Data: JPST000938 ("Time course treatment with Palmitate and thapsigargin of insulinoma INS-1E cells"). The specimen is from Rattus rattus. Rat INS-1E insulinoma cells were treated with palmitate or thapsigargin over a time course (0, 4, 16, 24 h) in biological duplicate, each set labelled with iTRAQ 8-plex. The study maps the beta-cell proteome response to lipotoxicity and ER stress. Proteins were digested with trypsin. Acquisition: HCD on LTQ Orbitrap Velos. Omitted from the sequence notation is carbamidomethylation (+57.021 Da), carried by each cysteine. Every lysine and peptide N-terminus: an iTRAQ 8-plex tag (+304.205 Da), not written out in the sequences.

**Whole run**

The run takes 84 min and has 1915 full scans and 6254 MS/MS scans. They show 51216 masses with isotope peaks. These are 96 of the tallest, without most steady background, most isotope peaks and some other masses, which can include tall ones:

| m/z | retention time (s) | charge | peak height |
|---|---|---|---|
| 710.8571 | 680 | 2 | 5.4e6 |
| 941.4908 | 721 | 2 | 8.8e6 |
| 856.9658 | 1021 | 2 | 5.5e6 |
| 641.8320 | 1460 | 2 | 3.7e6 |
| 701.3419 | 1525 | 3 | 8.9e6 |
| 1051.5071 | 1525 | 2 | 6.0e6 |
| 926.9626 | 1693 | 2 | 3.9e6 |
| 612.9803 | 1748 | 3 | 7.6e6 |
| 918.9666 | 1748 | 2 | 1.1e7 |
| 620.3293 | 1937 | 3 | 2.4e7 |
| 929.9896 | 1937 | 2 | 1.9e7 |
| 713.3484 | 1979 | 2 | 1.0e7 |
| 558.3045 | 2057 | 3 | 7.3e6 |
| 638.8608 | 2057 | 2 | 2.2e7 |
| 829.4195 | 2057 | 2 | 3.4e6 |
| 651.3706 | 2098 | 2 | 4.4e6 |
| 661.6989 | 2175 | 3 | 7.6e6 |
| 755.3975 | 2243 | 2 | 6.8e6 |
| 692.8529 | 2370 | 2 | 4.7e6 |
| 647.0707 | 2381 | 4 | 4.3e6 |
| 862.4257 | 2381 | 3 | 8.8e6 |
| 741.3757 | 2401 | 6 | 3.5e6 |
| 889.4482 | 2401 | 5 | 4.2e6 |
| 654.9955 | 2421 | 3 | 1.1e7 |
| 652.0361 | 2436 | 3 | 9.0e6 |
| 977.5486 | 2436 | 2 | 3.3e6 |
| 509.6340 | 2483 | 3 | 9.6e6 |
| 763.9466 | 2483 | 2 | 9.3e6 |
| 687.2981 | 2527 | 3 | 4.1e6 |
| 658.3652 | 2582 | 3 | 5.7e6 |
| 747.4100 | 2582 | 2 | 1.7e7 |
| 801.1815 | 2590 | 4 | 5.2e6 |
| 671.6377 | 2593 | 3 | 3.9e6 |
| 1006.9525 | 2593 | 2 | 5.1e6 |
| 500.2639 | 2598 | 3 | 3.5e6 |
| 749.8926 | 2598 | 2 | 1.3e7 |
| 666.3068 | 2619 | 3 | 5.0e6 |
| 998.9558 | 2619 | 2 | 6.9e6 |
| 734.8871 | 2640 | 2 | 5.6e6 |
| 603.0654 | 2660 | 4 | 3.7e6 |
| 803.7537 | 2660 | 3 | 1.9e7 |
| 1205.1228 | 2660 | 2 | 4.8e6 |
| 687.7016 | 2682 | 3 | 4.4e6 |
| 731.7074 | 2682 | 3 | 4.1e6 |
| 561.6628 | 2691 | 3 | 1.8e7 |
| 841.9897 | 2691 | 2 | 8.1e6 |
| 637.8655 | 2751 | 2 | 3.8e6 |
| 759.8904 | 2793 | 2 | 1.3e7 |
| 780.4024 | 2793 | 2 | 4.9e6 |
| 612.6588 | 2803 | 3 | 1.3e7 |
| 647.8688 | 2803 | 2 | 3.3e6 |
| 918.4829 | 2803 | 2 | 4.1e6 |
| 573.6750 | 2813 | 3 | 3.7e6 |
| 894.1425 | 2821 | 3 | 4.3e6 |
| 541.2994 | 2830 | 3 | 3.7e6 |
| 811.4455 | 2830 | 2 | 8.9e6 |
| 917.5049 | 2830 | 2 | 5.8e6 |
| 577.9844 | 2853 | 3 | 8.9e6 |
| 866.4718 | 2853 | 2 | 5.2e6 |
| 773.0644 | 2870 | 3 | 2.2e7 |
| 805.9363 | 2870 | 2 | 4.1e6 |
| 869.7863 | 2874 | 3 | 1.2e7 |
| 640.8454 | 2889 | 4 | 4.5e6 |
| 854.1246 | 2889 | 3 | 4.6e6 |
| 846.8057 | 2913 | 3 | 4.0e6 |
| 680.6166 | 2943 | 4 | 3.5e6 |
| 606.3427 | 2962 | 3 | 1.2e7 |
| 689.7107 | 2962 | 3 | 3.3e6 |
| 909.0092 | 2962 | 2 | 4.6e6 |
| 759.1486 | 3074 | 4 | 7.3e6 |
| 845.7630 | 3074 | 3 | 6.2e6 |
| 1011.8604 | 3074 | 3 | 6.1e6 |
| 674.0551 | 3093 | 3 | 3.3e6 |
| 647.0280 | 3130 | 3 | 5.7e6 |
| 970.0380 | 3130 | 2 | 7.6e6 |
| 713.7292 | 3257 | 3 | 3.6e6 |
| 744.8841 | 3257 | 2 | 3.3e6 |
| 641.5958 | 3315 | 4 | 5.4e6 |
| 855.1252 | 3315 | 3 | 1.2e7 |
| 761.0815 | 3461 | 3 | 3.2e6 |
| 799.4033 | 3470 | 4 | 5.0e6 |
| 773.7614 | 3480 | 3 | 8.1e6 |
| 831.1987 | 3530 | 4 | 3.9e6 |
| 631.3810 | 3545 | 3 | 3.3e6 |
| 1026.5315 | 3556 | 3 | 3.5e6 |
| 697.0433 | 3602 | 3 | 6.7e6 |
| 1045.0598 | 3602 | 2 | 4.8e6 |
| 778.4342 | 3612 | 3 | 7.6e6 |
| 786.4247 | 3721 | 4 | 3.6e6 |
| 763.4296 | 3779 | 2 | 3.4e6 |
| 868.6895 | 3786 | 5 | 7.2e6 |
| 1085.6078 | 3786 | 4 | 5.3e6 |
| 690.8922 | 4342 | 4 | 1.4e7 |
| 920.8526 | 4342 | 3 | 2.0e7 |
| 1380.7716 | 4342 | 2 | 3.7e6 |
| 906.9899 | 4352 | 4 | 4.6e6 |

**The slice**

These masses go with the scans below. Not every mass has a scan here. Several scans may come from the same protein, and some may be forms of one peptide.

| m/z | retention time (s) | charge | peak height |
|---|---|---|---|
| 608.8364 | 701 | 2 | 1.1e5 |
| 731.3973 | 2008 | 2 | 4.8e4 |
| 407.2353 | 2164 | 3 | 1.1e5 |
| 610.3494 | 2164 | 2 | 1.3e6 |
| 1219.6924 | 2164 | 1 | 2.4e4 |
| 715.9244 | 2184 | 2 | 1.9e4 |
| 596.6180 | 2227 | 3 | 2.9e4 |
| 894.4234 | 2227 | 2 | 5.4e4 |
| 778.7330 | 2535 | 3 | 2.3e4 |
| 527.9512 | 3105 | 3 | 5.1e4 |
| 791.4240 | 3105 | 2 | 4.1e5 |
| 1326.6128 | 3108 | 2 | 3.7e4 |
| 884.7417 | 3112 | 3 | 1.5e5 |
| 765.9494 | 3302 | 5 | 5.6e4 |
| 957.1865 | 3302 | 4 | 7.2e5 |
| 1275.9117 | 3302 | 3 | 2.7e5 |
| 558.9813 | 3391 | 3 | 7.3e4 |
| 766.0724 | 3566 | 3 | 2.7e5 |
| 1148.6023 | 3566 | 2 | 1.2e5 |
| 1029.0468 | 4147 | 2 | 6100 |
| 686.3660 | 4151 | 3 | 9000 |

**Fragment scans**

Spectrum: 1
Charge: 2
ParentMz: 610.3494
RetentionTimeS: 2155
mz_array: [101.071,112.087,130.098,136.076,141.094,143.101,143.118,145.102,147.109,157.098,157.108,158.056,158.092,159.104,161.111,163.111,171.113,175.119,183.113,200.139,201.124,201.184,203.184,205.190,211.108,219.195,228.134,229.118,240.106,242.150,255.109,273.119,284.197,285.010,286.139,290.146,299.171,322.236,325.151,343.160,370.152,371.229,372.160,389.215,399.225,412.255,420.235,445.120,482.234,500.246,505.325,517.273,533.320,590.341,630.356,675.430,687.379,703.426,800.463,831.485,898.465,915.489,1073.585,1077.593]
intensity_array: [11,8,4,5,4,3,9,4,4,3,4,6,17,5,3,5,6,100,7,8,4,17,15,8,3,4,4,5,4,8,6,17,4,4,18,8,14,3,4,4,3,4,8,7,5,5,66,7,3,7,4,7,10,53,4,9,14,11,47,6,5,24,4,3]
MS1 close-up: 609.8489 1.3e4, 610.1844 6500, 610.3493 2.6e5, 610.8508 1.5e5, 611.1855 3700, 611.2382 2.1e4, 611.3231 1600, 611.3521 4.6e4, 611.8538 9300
Proposed sequence: DLGIQVDR
Reliability: 99%
Close rivals: none
Protein: DNA (cytosine-5)-methyltransferase 3A (Dnmt3a, Q1LZ53, Rattus norvegicus)
Peaks accounted for: 101.071 imm Q | 112.087 imm R-NH3 | 143.118 int. LG-CO | 157.108 y1-H2O | 158.092 y1-NH3 | 171.113 int. LG | 175.119 y1 | 200.139 int. QV-CO | 228.134 int. QV | 242.150 int. IQ | 273.119 y2-NH3 | 284.197 int. LGI | 290.146 y2 | 299.171 int. GIQ | 343.160 int. QVD | 389.215 y3 | 412.255 int. LGIQ | 420.235 b1 | 500.246 y4-NH3 | 505.325 a2 | 517.273 y4 | 533.320 b2 | 590.341 b3 | 630.356 y5 | 675.430 a4 | 687.379 y6 | 703.426 b4 | 800.463 y7 | 831.485 b5

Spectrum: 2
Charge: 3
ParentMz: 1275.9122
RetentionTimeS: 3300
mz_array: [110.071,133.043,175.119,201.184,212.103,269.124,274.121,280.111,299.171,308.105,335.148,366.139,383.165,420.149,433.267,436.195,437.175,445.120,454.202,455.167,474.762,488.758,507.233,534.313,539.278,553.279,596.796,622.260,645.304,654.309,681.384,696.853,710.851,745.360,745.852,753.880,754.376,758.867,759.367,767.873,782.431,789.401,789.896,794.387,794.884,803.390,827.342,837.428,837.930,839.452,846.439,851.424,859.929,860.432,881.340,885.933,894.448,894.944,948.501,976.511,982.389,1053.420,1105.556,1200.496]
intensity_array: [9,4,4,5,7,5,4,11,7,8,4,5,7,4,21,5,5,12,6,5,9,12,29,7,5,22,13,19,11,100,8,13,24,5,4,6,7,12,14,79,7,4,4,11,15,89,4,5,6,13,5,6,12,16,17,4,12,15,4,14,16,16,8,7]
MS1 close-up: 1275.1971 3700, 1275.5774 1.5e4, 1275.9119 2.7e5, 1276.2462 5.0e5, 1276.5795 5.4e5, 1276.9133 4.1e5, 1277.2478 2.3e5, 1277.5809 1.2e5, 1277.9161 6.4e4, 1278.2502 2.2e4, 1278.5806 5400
Proposed sequence: QTFTGHESDINAICFFPNGNAFATGSDDATCR
Reliability: 99%
Close rivals: none
Protein: Guanine nucleotide-binding protein G(I)/G(S)/G(T) subunit beta-1 (Gnb1, P54311, Rattus norvegicus)
Peaks accounted for: 110.071 imm H | 133.043 imm C(cam) | 175.119 y1 | 212.103 int. PN | 269.124 int. PNG | 274.121 int. IC | 280.111 int. CF-CO | 299.171 int. INA | 308.105 int. CF | 335.148 y2 | 383.165 int. PNGN | 433.267 b1 | 436.195 y3 | 454.202 int. PNGNA | 455.167 int. CFF | 488.758 b6++ | 507.233 y4 | 534.313 b2 | 553.279 b7++ | 596.796 b8++ | 622.260 y5 | 645.304 b9-H2O++ | 654.309 b9++ | 681.384 b3 | 710.851 b10++ | 758.867 b11-H2O++ | 759.367 b11-NH3++ | 767.873 b11++ | 782.431 b4 | 794.387 b12-H2O++ | 794.884 b12-NH3++ | 803.390 b12++ | 827.342 y16++ | 839.452 b5 | 851.424 b13-NH3++ | 859.929 b13++ | 860.432 b13++ isotope | 881.340 y8 | 976.511 b6 | 982.389 y9 | 1053.420 y10 | 1105.556 b7 | 1200.496 y11

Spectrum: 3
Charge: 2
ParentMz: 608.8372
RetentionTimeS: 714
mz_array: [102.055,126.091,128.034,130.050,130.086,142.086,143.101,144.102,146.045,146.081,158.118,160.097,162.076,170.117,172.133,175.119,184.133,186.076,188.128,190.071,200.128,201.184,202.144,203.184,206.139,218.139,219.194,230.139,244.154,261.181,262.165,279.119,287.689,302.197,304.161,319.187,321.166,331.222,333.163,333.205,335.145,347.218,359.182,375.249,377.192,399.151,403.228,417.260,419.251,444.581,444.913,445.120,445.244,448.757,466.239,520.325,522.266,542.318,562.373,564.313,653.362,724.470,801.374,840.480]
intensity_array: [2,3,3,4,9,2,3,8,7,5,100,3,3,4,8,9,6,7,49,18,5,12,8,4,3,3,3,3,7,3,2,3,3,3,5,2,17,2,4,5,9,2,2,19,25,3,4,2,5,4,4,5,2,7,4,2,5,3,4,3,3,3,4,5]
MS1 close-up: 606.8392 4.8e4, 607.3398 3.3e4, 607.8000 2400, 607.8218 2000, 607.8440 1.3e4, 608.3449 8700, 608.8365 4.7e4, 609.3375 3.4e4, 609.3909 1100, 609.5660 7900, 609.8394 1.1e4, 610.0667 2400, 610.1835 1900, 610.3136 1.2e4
Proposed sequence: not identified

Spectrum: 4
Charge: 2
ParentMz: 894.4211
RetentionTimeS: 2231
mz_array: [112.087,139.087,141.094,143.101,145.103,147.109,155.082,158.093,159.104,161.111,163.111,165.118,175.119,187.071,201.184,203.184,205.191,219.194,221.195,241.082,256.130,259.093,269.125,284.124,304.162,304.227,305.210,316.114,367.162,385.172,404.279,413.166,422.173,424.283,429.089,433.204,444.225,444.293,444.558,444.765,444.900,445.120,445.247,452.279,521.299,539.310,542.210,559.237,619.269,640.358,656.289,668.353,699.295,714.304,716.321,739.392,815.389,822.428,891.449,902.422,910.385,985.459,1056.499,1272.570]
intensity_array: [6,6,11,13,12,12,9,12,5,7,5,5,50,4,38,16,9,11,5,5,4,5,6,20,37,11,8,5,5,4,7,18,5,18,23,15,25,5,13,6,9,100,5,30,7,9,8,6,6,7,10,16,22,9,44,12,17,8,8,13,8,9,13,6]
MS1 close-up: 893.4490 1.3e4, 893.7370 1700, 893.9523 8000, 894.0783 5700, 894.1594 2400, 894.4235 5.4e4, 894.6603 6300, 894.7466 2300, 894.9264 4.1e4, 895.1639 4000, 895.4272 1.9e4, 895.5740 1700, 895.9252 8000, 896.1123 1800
Proposed sequence: FSEAM[Oxidation]SVPGEEER
Reliability: 99%
Close rivals: none
Protein: Rho GTPase-activating protein 33 (Arhgap33, D4A9G6, Rattus norvegicus)
Peaks accounted for: 112.087 imm R-NH3 | 158.093 y1-NH3 | 175.119 y1 | 284.124 int. PGE | 304.162 y2 | 305.210 whole tag | 316.114 int. GEE | 413.166 int. PGEE | 424.283 a1 | 433.204 y3 | 452.279 b1 | 521.299 b2-H2O | 539.310 b2 | 542.210 int. PGEEE | 619.269 y5 | 640.358 a3 | 668.353 b3 | 699.295 y6-NH3 | 716.321 y6 | 739.392 b4 | 815.389 y7 | 822.428 b5-CH4SO | 902.422 y8 | 985.459 y9-CH4SO | 1056.499 y10-CH4SO | 1272.570 y12-CH4SO

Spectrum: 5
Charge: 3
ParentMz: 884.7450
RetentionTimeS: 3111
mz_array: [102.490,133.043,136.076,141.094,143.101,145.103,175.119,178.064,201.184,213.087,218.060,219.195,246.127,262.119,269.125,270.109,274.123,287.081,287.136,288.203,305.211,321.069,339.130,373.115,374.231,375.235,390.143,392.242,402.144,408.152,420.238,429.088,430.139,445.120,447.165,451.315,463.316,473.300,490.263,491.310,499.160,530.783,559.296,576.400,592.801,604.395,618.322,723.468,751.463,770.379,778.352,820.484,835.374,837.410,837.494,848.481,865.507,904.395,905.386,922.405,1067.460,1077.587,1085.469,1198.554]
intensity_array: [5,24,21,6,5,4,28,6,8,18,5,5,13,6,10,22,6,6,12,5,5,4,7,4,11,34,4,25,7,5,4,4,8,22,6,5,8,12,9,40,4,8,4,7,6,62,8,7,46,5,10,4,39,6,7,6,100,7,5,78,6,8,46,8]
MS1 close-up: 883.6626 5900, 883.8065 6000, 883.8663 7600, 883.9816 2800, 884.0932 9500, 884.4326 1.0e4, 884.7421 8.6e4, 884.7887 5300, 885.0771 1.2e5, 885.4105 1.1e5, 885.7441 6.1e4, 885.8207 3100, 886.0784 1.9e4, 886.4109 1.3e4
Proposed sequence: SVLFNPDGCCLYSGCQDSLR
Reliability: 99%
Close rivals: none
Protein: Katanin p80 WD40 repeat-containing subunit B1 (Katnb1, A0A0G2JX20, Rattus norvegicus)
Peaks accounted for: 133.043 imm C(cam) | 136.076 imm Y | 175.119 y1 | 213.087 int. PD | 218.060 int. GC | 246.127 int. CL-CO | 262.119 int. FN | 270.109 int. PDG | 274.123 int. CL | 288.203 y2 | 305.211 whole tag | 321.069 int. CC | 375.235 y3 | 392.242 b1 | 430.139 int. PDGC | 463.316 a2 | 473.300 b2-H2O | 490.263 y4 | 491.310 b2 | 576.400 a3 | 604.395 b3 | 618.322 y5 | 723.468 a4 | 751.463 b4 | 778.352 y6 | 835.374 y7 | 848.481 b5-NH3 | 865.507 b5 | 904.395 y8-H2O | 905.386 y8-NH3 | 922.405 y8 | 1067.460 y9-H2O | 1077.587 b7 | 1085.469 y9 | 1198.554 y10

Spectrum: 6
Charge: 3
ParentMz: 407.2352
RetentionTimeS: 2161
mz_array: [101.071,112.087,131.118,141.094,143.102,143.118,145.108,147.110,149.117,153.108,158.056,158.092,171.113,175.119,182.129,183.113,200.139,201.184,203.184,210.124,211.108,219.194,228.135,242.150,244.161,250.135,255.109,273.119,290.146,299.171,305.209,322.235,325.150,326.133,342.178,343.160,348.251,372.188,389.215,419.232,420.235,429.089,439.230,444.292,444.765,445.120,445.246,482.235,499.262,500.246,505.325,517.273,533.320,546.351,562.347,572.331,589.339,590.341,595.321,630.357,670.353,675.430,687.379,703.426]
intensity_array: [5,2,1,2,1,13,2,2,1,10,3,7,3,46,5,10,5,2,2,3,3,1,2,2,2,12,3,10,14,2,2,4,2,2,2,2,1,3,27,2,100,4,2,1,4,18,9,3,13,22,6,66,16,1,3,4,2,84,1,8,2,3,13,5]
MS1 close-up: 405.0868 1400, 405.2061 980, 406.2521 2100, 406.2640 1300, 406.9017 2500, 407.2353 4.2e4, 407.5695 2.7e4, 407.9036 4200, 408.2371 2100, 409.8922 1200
Same neutral mass as scan 1, at another charge and at about the same time. The peaks in common include scan 1's b3, b4, y1, y2, y3, y4, y5 and y6.
Proposed sequence: DLGIQVDR
Reliability: 99%
Close rivals: none
Protein: DNA (cytosine-5)-methyltransferase 3A (Dnmt3a, Q1LZ53, Rattus norvegicus)
Peaks accounted for: 101.071 imm Q | 112.087 imm R-NH3 | 143.118 int. LG-CO | 158.092 y1-NH3 | 171.113 int. LG | 175.119 y1 | 200.139 int. QV-CO | 228.135 int. QV | 242.150 int. IQ | 250.135 y4-H2O++ | 273.119 y2-NH3 | 290.146 y2 | 299.171 int. GIQ | 305.209 whole tag | 343.160 int. QVD | 372.188 y3-NH3 | 389.215 y3 | 420.235 b1 | 499.262 y4-H2O | 500.246 y4-NH3 | 505.325 a2 | 517.273 y4 | 533.320 b2 | 562.347 a3 | 572.331 b3-H2O | 590.341 b3 | 630.357 y5 | 670.353 y6-NH3 | 675.430 a4 | 687.379 y6 | 703.426 b4

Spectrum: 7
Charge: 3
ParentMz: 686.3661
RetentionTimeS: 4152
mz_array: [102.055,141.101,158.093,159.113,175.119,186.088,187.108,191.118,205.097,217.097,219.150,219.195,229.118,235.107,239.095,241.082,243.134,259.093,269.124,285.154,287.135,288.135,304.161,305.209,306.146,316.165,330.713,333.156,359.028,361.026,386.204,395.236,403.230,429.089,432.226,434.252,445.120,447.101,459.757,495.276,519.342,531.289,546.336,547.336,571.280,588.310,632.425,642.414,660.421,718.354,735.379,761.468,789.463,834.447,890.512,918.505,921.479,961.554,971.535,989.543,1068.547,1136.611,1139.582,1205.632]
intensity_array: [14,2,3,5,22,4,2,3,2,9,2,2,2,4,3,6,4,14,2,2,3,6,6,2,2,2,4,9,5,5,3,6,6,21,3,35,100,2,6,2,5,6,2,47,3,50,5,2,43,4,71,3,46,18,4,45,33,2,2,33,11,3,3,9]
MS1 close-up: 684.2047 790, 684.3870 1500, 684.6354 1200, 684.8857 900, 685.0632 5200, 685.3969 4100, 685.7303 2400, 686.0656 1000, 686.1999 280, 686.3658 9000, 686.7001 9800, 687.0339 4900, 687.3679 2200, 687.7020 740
Proposed sequence: ELLEEAFSVFGQVER
Reliability: 99%
Close rivals: none
Protein: Non-POU domain-containing octamer-binding protein (Nono, Q5FVM4, Rattus norvegicus)
Peaks accounted for: 102.055 imm E | 158.093 y1-NH3 | 159.113 int. SV-CO | 175.119 y1 | 186.088 int. GQ | 187.108 int. SV | 205.097 int. FG | 217.097 int. FS-H2O | 229.118 int. VE | 235.107 int. FS | 241.082 int. EE-H2O | 243.134 int. LE | 259.093 int. EE | 285.154 int. GQV | 287.135 y2-NH3 | 288.135 int. AFS-H2O | 304.161 y2 | 305.209 whole tag | 306.146 int. AFS | 333.156 int. FGQ | 386.204 y3-NH3 | 403.230 y3 | 432.226 int. VFGQ | 434.252 b1 | 519.342 a2 | 531.289 y4 | 547.336 b2 | 571.280 y5-NH3 | 588.310 y5 | 632.425 a3 | 642.414 b3-H2O | 660.421 b3 | 718.354 y6-NH3 | 735.379 y6 | 761.468 a4 | 789.463 b4 | 834.447 y7 | 890.512 a5 | 918.505 b5 | 921.479 y8 | 961.554 a6 | 971.535 b6-H2O | 989.543 b6 | 1068.547 y9 | 1136.611 b7 | 1139.582 y10 | 1205.632 b8-H2O

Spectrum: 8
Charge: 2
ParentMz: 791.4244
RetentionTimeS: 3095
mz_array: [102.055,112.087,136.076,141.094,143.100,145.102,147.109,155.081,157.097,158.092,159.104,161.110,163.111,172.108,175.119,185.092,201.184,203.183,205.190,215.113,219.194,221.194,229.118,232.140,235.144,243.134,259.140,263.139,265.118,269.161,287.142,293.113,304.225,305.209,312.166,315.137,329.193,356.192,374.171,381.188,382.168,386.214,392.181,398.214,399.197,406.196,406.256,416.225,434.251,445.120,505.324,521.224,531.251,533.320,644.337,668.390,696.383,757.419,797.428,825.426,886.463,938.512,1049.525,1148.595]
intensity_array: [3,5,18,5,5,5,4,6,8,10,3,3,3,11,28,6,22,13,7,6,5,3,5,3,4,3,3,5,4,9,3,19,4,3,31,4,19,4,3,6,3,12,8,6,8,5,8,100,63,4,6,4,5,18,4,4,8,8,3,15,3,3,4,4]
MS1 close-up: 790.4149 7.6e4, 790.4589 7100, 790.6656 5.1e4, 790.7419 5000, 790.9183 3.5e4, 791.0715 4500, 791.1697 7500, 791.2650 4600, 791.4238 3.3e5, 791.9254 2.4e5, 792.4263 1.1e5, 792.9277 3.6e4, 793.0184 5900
Proposed sequence: EVYELLDSPGR
Reliability: 99%
Close rivals: none
Protein: Bifunctional phosphoribosylaminoimidazole carboxylase/phosphoribosylaminoimidazole succinocarboxamide synthetase (Paics, P51583, Rattus norvegicus)
Peaks accounted for: 102.055 imm E | 112.087 imm R-NH3 | 136.076 imm Y | 155.081 int. PG | 157.097 int. SP-CO | 158.092 y1-NH3 | 175.119 y1 | 185.092 int. SP | 215.113 y2-NH3 | 229.118 int. LD | 232.140 y2 | 235.144 int. VY-CO | 243.134 int. EL | 263.139 int. VY | 265.118 int. YE-CO | 293.113 int. YE | 305.209 whole tag | 312.166 y3-NH3 | 329.193 y3 | 374.171 int. VYE-H2O | 392.181 int. VYE | 398.214 y4-H2O | 399.197 y4-NH3 | 406.196 int. YEL | 406.256 a1 | 416.225 y4 | 434.251 b1 | 505.324 a2 | 531.251 y5 | 533.320 b2 | 644.337 y6 | 668.390 a3 | 696.383 b3 | 757.419 y7 | 797.428 a4 | 825.426 b4 | 886.463 y8 | 938.512 b5 | 1049.525 y9 | 1148.595 y10

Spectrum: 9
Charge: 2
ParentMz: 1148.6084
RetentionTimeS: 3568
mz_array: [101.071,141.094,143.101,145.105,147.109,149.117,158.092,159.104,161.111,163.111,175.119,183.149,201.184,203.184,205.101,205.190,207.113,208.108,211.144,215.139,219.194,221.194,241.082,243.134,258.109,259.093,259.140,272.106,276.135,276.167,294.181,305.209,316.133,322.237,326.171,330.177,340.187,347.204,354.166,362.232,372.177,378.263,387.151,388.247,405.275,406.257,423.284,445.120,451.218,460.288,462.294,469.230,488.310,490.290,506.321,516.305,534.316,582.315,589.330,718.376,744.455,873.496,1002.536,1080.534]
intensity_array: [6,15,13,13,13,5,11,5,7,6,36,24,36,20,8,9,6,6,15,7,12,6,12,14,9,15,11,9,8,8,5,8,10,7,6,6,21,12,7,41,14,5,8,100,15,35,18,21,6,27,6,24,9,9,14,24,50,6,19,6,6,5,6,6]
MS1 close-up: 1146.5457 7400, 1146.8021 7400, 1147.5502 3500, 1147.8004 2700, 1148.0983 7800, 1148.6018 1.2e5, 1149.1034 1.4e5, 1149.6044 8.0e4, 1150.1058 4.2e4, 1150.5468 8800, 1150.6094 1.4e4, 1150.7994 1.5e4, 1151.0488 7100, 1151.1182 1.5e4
Proposed sequence: TQPLEELTSFQEEIATR
Reliability: 90%
Close rivals: none
Protein: Marker of proliferation Ki-67 (Mki67, D4A0Y6, Rattus norvegicus)
Peaks accounted for: 101.071 imm Q | 158.092 y1-NH3 | 175.119 y1 | 259.140 y2-NH3 | 276.167 y2 | 305.209 whole tag | 330.177 y3-NH3 | 340.187 int. PLE | 347.204 y3 | 354.166 int. LEE-H2O | 372.177 int. LEE | 378.263 a1 | 387.151 int. QEE | 406.257 b1 | 460.288 y4 | 469.230 int. PLEE | 506.321 a2 | 516.305 b2-H2O | 534.316 b2 | 582.315 int. PLEEL | 589.330 y5 | 718.376 y6 | 744.455 b4 | 873.496 b5 | 1002.536 b6 | 1080.534 y9

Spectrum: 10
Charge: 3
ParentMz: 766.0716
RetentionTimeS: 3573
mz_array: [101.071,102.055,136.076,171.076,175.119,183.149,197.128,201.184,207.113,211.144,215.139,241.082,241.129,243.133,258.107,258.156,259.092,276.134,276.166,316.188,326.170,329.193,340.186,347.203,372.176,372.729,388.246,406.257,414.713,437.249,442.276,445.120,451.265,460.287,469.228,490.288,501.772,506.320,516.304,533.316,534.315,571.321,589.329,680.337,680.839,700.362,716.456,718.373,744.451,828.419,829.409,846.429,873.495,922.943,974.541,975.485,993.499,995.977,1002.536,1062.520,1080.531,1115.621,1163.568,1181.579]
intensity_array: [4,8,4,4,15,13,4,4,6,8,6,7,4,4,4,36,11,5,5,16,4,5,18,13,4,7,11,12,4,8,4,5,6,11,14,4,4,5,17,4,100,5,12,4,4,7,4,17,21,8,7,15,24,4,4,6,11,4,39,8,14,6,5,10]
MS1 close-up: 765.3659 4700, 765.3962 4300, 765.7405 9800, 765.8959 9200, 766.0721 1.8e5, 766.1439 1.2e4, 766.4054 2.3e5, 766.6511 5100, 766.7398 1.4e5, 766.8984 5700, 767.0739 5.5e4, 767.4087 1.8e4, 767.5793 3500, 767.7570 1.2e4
The same neutral mass as scan 9, in a different charge state and at about the same time. Shared peaks include scan 9's b6, y1, y2, y3, y4, y5, y6 and y9.
Proposed sequence: TQPLEELTSFQEEIATR
Reliability: 99%
Close rivals: none
Protein: Marker of proliferation Ki-67 (Mki67, D4A0Y6, Rattus norvegicus)
Peaks accounted for: 101.071 imm Q | 102.055 imm E | 175.119 y1 | 183.149 int. PL-CO | 197.128 int. LT-H2O | 211.144 int. PL | 215.139 int. LT | 241.082 int. EE-H2O | 243.133 int. LE | 258.107 int. QE | 258.156 y2-H2O | 259.092 int. EE | 276.134 int. FQ | 276.166 y2 | 329.193 y3-H2O | 340.186 int. PLE | 347.203 y3 | 372.176 int. LEE | 406.257 b1 | 414.713 y7-H2O++ | 442.276 y4-H2O | 460.287 y4 | 469.228 int. PLEE | 506.320 a2 | 516.304 b2-H2O | 534.315 b2 | 571.321 y5-H2O | 589.329 y5 | 700.362 y6-H2O | 716.456 a4 | 718.373 y6 | 744.451 b4 | 828.419 y7-H2O | 829.409 y7-NH3 | 846.429 y7 | 873.495 b5 | 974.541 a6 | 975.485 y8-H2O | 993.499 y8 | 1002.536 b6 | 1062.520 y9-H2O | 1080.531 y9 | 1115.621 b7 | 1163.568 y10-H2O | 1181.579 y10

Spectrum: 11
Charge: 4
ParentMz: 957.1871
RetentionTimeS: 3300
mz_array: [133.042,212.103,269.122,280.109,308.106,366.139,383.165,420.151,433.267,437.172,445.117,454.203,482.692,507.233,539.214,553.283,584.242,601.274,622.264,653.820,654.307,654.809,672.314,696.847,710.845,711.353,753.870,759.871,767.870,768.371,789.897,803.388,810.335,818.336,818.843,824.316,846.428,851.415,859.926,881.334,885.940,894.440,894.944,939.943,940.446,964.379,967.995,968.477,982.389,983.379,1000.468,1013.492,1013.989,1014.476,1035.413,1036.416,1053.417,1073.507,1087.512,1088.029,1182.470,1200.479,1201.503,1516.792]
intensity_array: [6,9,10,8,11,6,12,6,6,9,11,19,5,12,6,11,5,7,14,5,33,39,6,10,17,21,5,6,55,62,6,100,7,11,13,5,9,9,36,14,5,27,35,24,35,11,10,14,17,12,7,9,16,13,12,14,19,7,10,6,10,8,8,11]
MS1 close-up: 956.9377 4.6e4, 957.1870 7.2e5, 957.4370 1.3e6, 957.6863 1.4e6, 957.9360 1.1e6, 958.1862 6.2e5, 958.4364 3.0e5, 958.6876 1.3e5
The same neutral mass as scan 2, in a different charge state and at about the same time. Recurring here: scan 2's b12++, b13++, y4, y5, y8, y9, y10 and y11.
Proposed sequence: QTFTGHESDINAICFFPNGNAFATGSDDATCR
Reliability: 99%
Close rivals: none
Protein: Guanine nucleotide-binding protein G(I)/G(S)/G(T) subunit beta-1 (Gnb1, P54311, Rattus norvegicus)
Peaks accounted for: 133.042 imm C(cam) | 212.103 int. PN | 269.122 int. PNG | 280.109 int. CF-CO | 308.106 int. CF | 383.165 int. PNGN | 433.267 b1 | 454.203 int. PNGNA | 482.692 y9-H2O++ | 507.233 y4 | 553.283 b7++ | 601.274 int. PNGNAF | 622.264 y5 | 654.307 b9++ | 654.809 b9++ isotope | 710.845 b10++ | 711.353 b10++ isotope | 767.870 b11++ | 768.371 b11++ isotope | 803.388 b12++ | 818.336 y16-H2O++ | 818.843 y16-NH3++ | 824.316 y7 | 851.415 b13-NH3++ | 859.926 b13++ | 881.334 y8 | 939.943 b14++ | 940.446 b14++ isotope | 964.379 y9-H2O | 982.389 y9 | 983.379 y9 isotope | 1013.492 b15++ | 1013.989 b15++ isotope | 1014.476 b15++ 2nd isotope | 1035.413 y10-H2O | 1036.416 y10-H2O isotope | 1053.417 y10 | 1182.470 y11-H2O | 1200.479 y11

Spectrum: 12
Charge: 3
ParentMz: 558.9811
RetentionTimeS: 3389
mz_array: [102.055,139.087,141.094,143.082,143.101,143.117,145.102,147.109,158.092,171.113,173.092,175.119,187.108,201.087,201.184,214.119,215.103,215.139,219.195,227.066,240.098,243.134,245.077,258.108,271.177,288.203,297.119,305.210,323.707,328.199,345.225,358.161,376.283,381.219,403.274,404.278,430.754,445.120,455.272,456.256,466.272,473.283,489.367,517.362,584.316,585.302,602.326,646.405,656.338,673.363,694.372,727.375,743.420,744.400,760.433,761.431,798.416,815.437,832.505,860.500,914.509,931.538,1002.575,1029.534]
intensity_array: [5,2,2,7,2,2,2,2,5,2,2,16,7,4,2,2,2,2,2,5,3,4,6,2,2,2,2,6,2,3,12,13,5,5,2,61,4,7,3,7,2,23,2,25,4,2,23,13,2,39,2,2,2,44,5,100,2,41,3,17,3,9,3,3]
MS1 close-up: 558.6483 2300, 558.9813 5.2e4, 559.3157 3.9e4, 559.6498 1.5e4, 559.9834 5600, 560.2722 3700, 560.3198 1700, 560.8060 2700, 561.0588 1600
Proposed sequence: VLEDVAAAEQGLR
Reliability: 99%
Close rivals: none
Protein: Death-associated protein kinase 3 (Dapk3, O88764, Rattus norvegicus)
Peaks accounted for: 102.055 imm E | 143.082 int. AA | 143.117 int. VA-CO | 158.092 y1-NH3 | 171.113 int. VA | 173.092 int. AE-CO | 175.119 y1 | 187.108 int. DV-CO | 201.087 int. AE | 214.119 int. AAA | 215.103 int. DV | 215.139 int. LE-CO | 227.066 int. ED-H2O | 240.098 int. EQ-H2O | 243.134 int. LE | 245.077 int. ED | 258.108 int. EQ | 271.177 y2-NH3 | 288.203 y2 | 305.210 whole tag | 328.199 y3-NH3 | 345.225 y3 | 358.161 int. LED | 376.283 a1 | 404.278 b1 | 455.272 y4-H2O | 456.256 y4-NH3 | 473.283 y4 | 489.367 a2 | 517.362 b2 | 584.316 y5-H2O | 585.302 y5-NH3 | 602.326 y5 | 646.405 b3 | 656.338 y6-NH3 | 673.363 y6 | 727.375 y7-NH3 | 743.420 b4-H2O | 744.400 y7 | 761.431 b4 | 798.416 y8-NH3 | 815.437 y8 | 832.505 a5 | 860.500 b5 | 914.509 y9 | 931.538 b6 | 1002.575 b7 | 1029.534 y10

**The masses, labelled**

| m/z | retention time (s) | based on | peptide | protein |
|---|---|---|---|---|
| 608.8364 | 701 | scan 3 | not assigned | - |
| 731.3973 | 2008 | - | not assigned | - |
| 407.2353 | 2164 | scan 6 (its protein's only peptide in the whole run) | DLGIQVDR | Dnmt3a (rests on one peptide) |
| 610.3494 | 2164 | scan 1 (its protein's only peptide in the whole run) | DLGIQVDR | Dnmt3a (rests on one peptide) |
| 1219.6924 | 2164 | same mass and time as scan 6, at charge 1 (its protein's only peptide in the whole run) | DLGIQVDR | Dnmt3a (rests on one peptide) |
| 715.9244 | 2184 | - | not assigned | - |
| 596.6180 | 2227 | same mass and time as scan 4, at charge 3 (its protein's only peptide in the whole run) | FSEAM[Oxidation]SVPGEEER | Arhgap33 (rests on one peptide) |
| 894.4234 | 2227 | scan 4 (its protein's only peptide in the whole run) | FSEAM[Oxidation]SVPGEEER | Arhgap33 (rests on one peptide) |
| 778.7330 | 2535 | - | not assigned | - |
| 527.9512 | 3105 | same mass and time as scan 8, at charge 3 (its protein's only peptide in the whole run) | EVYELLDSPGR | Paics (rests on one peptide) |
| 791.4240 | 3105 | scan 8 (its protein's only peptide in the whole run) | EVYELLDSPGR | Paics (rests on one peptide) |
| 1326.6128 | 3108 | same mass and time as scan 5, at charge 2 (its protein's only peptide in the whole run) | SVLFNPDGCCLYSGCQDSLR | Katnb1 (rests on one peptide) |
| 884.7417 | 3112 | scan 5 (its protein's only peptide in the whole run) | SVLFNPDGCCLYSGCQDSLR | Katnb1 (rests on one peptide) |
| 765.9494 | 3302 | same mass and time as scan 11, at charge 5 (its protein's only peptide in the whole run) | QTFTGHESDINAICFFPNGNAFATGSDDATCR | Gnb1 (rests on one peptide) |
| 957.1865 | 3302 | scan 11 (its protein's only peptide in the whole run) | QTFTGHESDINAICFFPNGNAFATGSDDATCR | Gnb1 (rests on one peptide) |
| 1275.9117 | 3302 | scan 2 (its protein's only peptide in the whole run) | QTFTGHESDINAICFFPNGNAFATGSDDATCR | Gnb1 (rests on one peptide) |
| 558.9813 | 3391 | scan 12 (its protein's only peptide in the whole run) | VLEDVAAAEQGLR | Dapk3 (rests on one peptide) |
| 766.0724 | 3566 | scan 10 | TQPLEELTSFQEEIATR | Mki67 |
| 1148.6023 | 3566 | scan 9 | TQPLEELTSFQEEIATR | Mki67 |
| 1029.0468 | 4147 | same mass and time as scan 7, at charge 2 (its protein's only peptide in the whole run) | ELLEEAFSVFGQVER | Nono (rests on one peptide) |
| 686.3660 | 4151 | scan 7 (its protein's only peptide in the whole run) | ELLEEAFSVFGQVER | Nono (rests on one peptide) |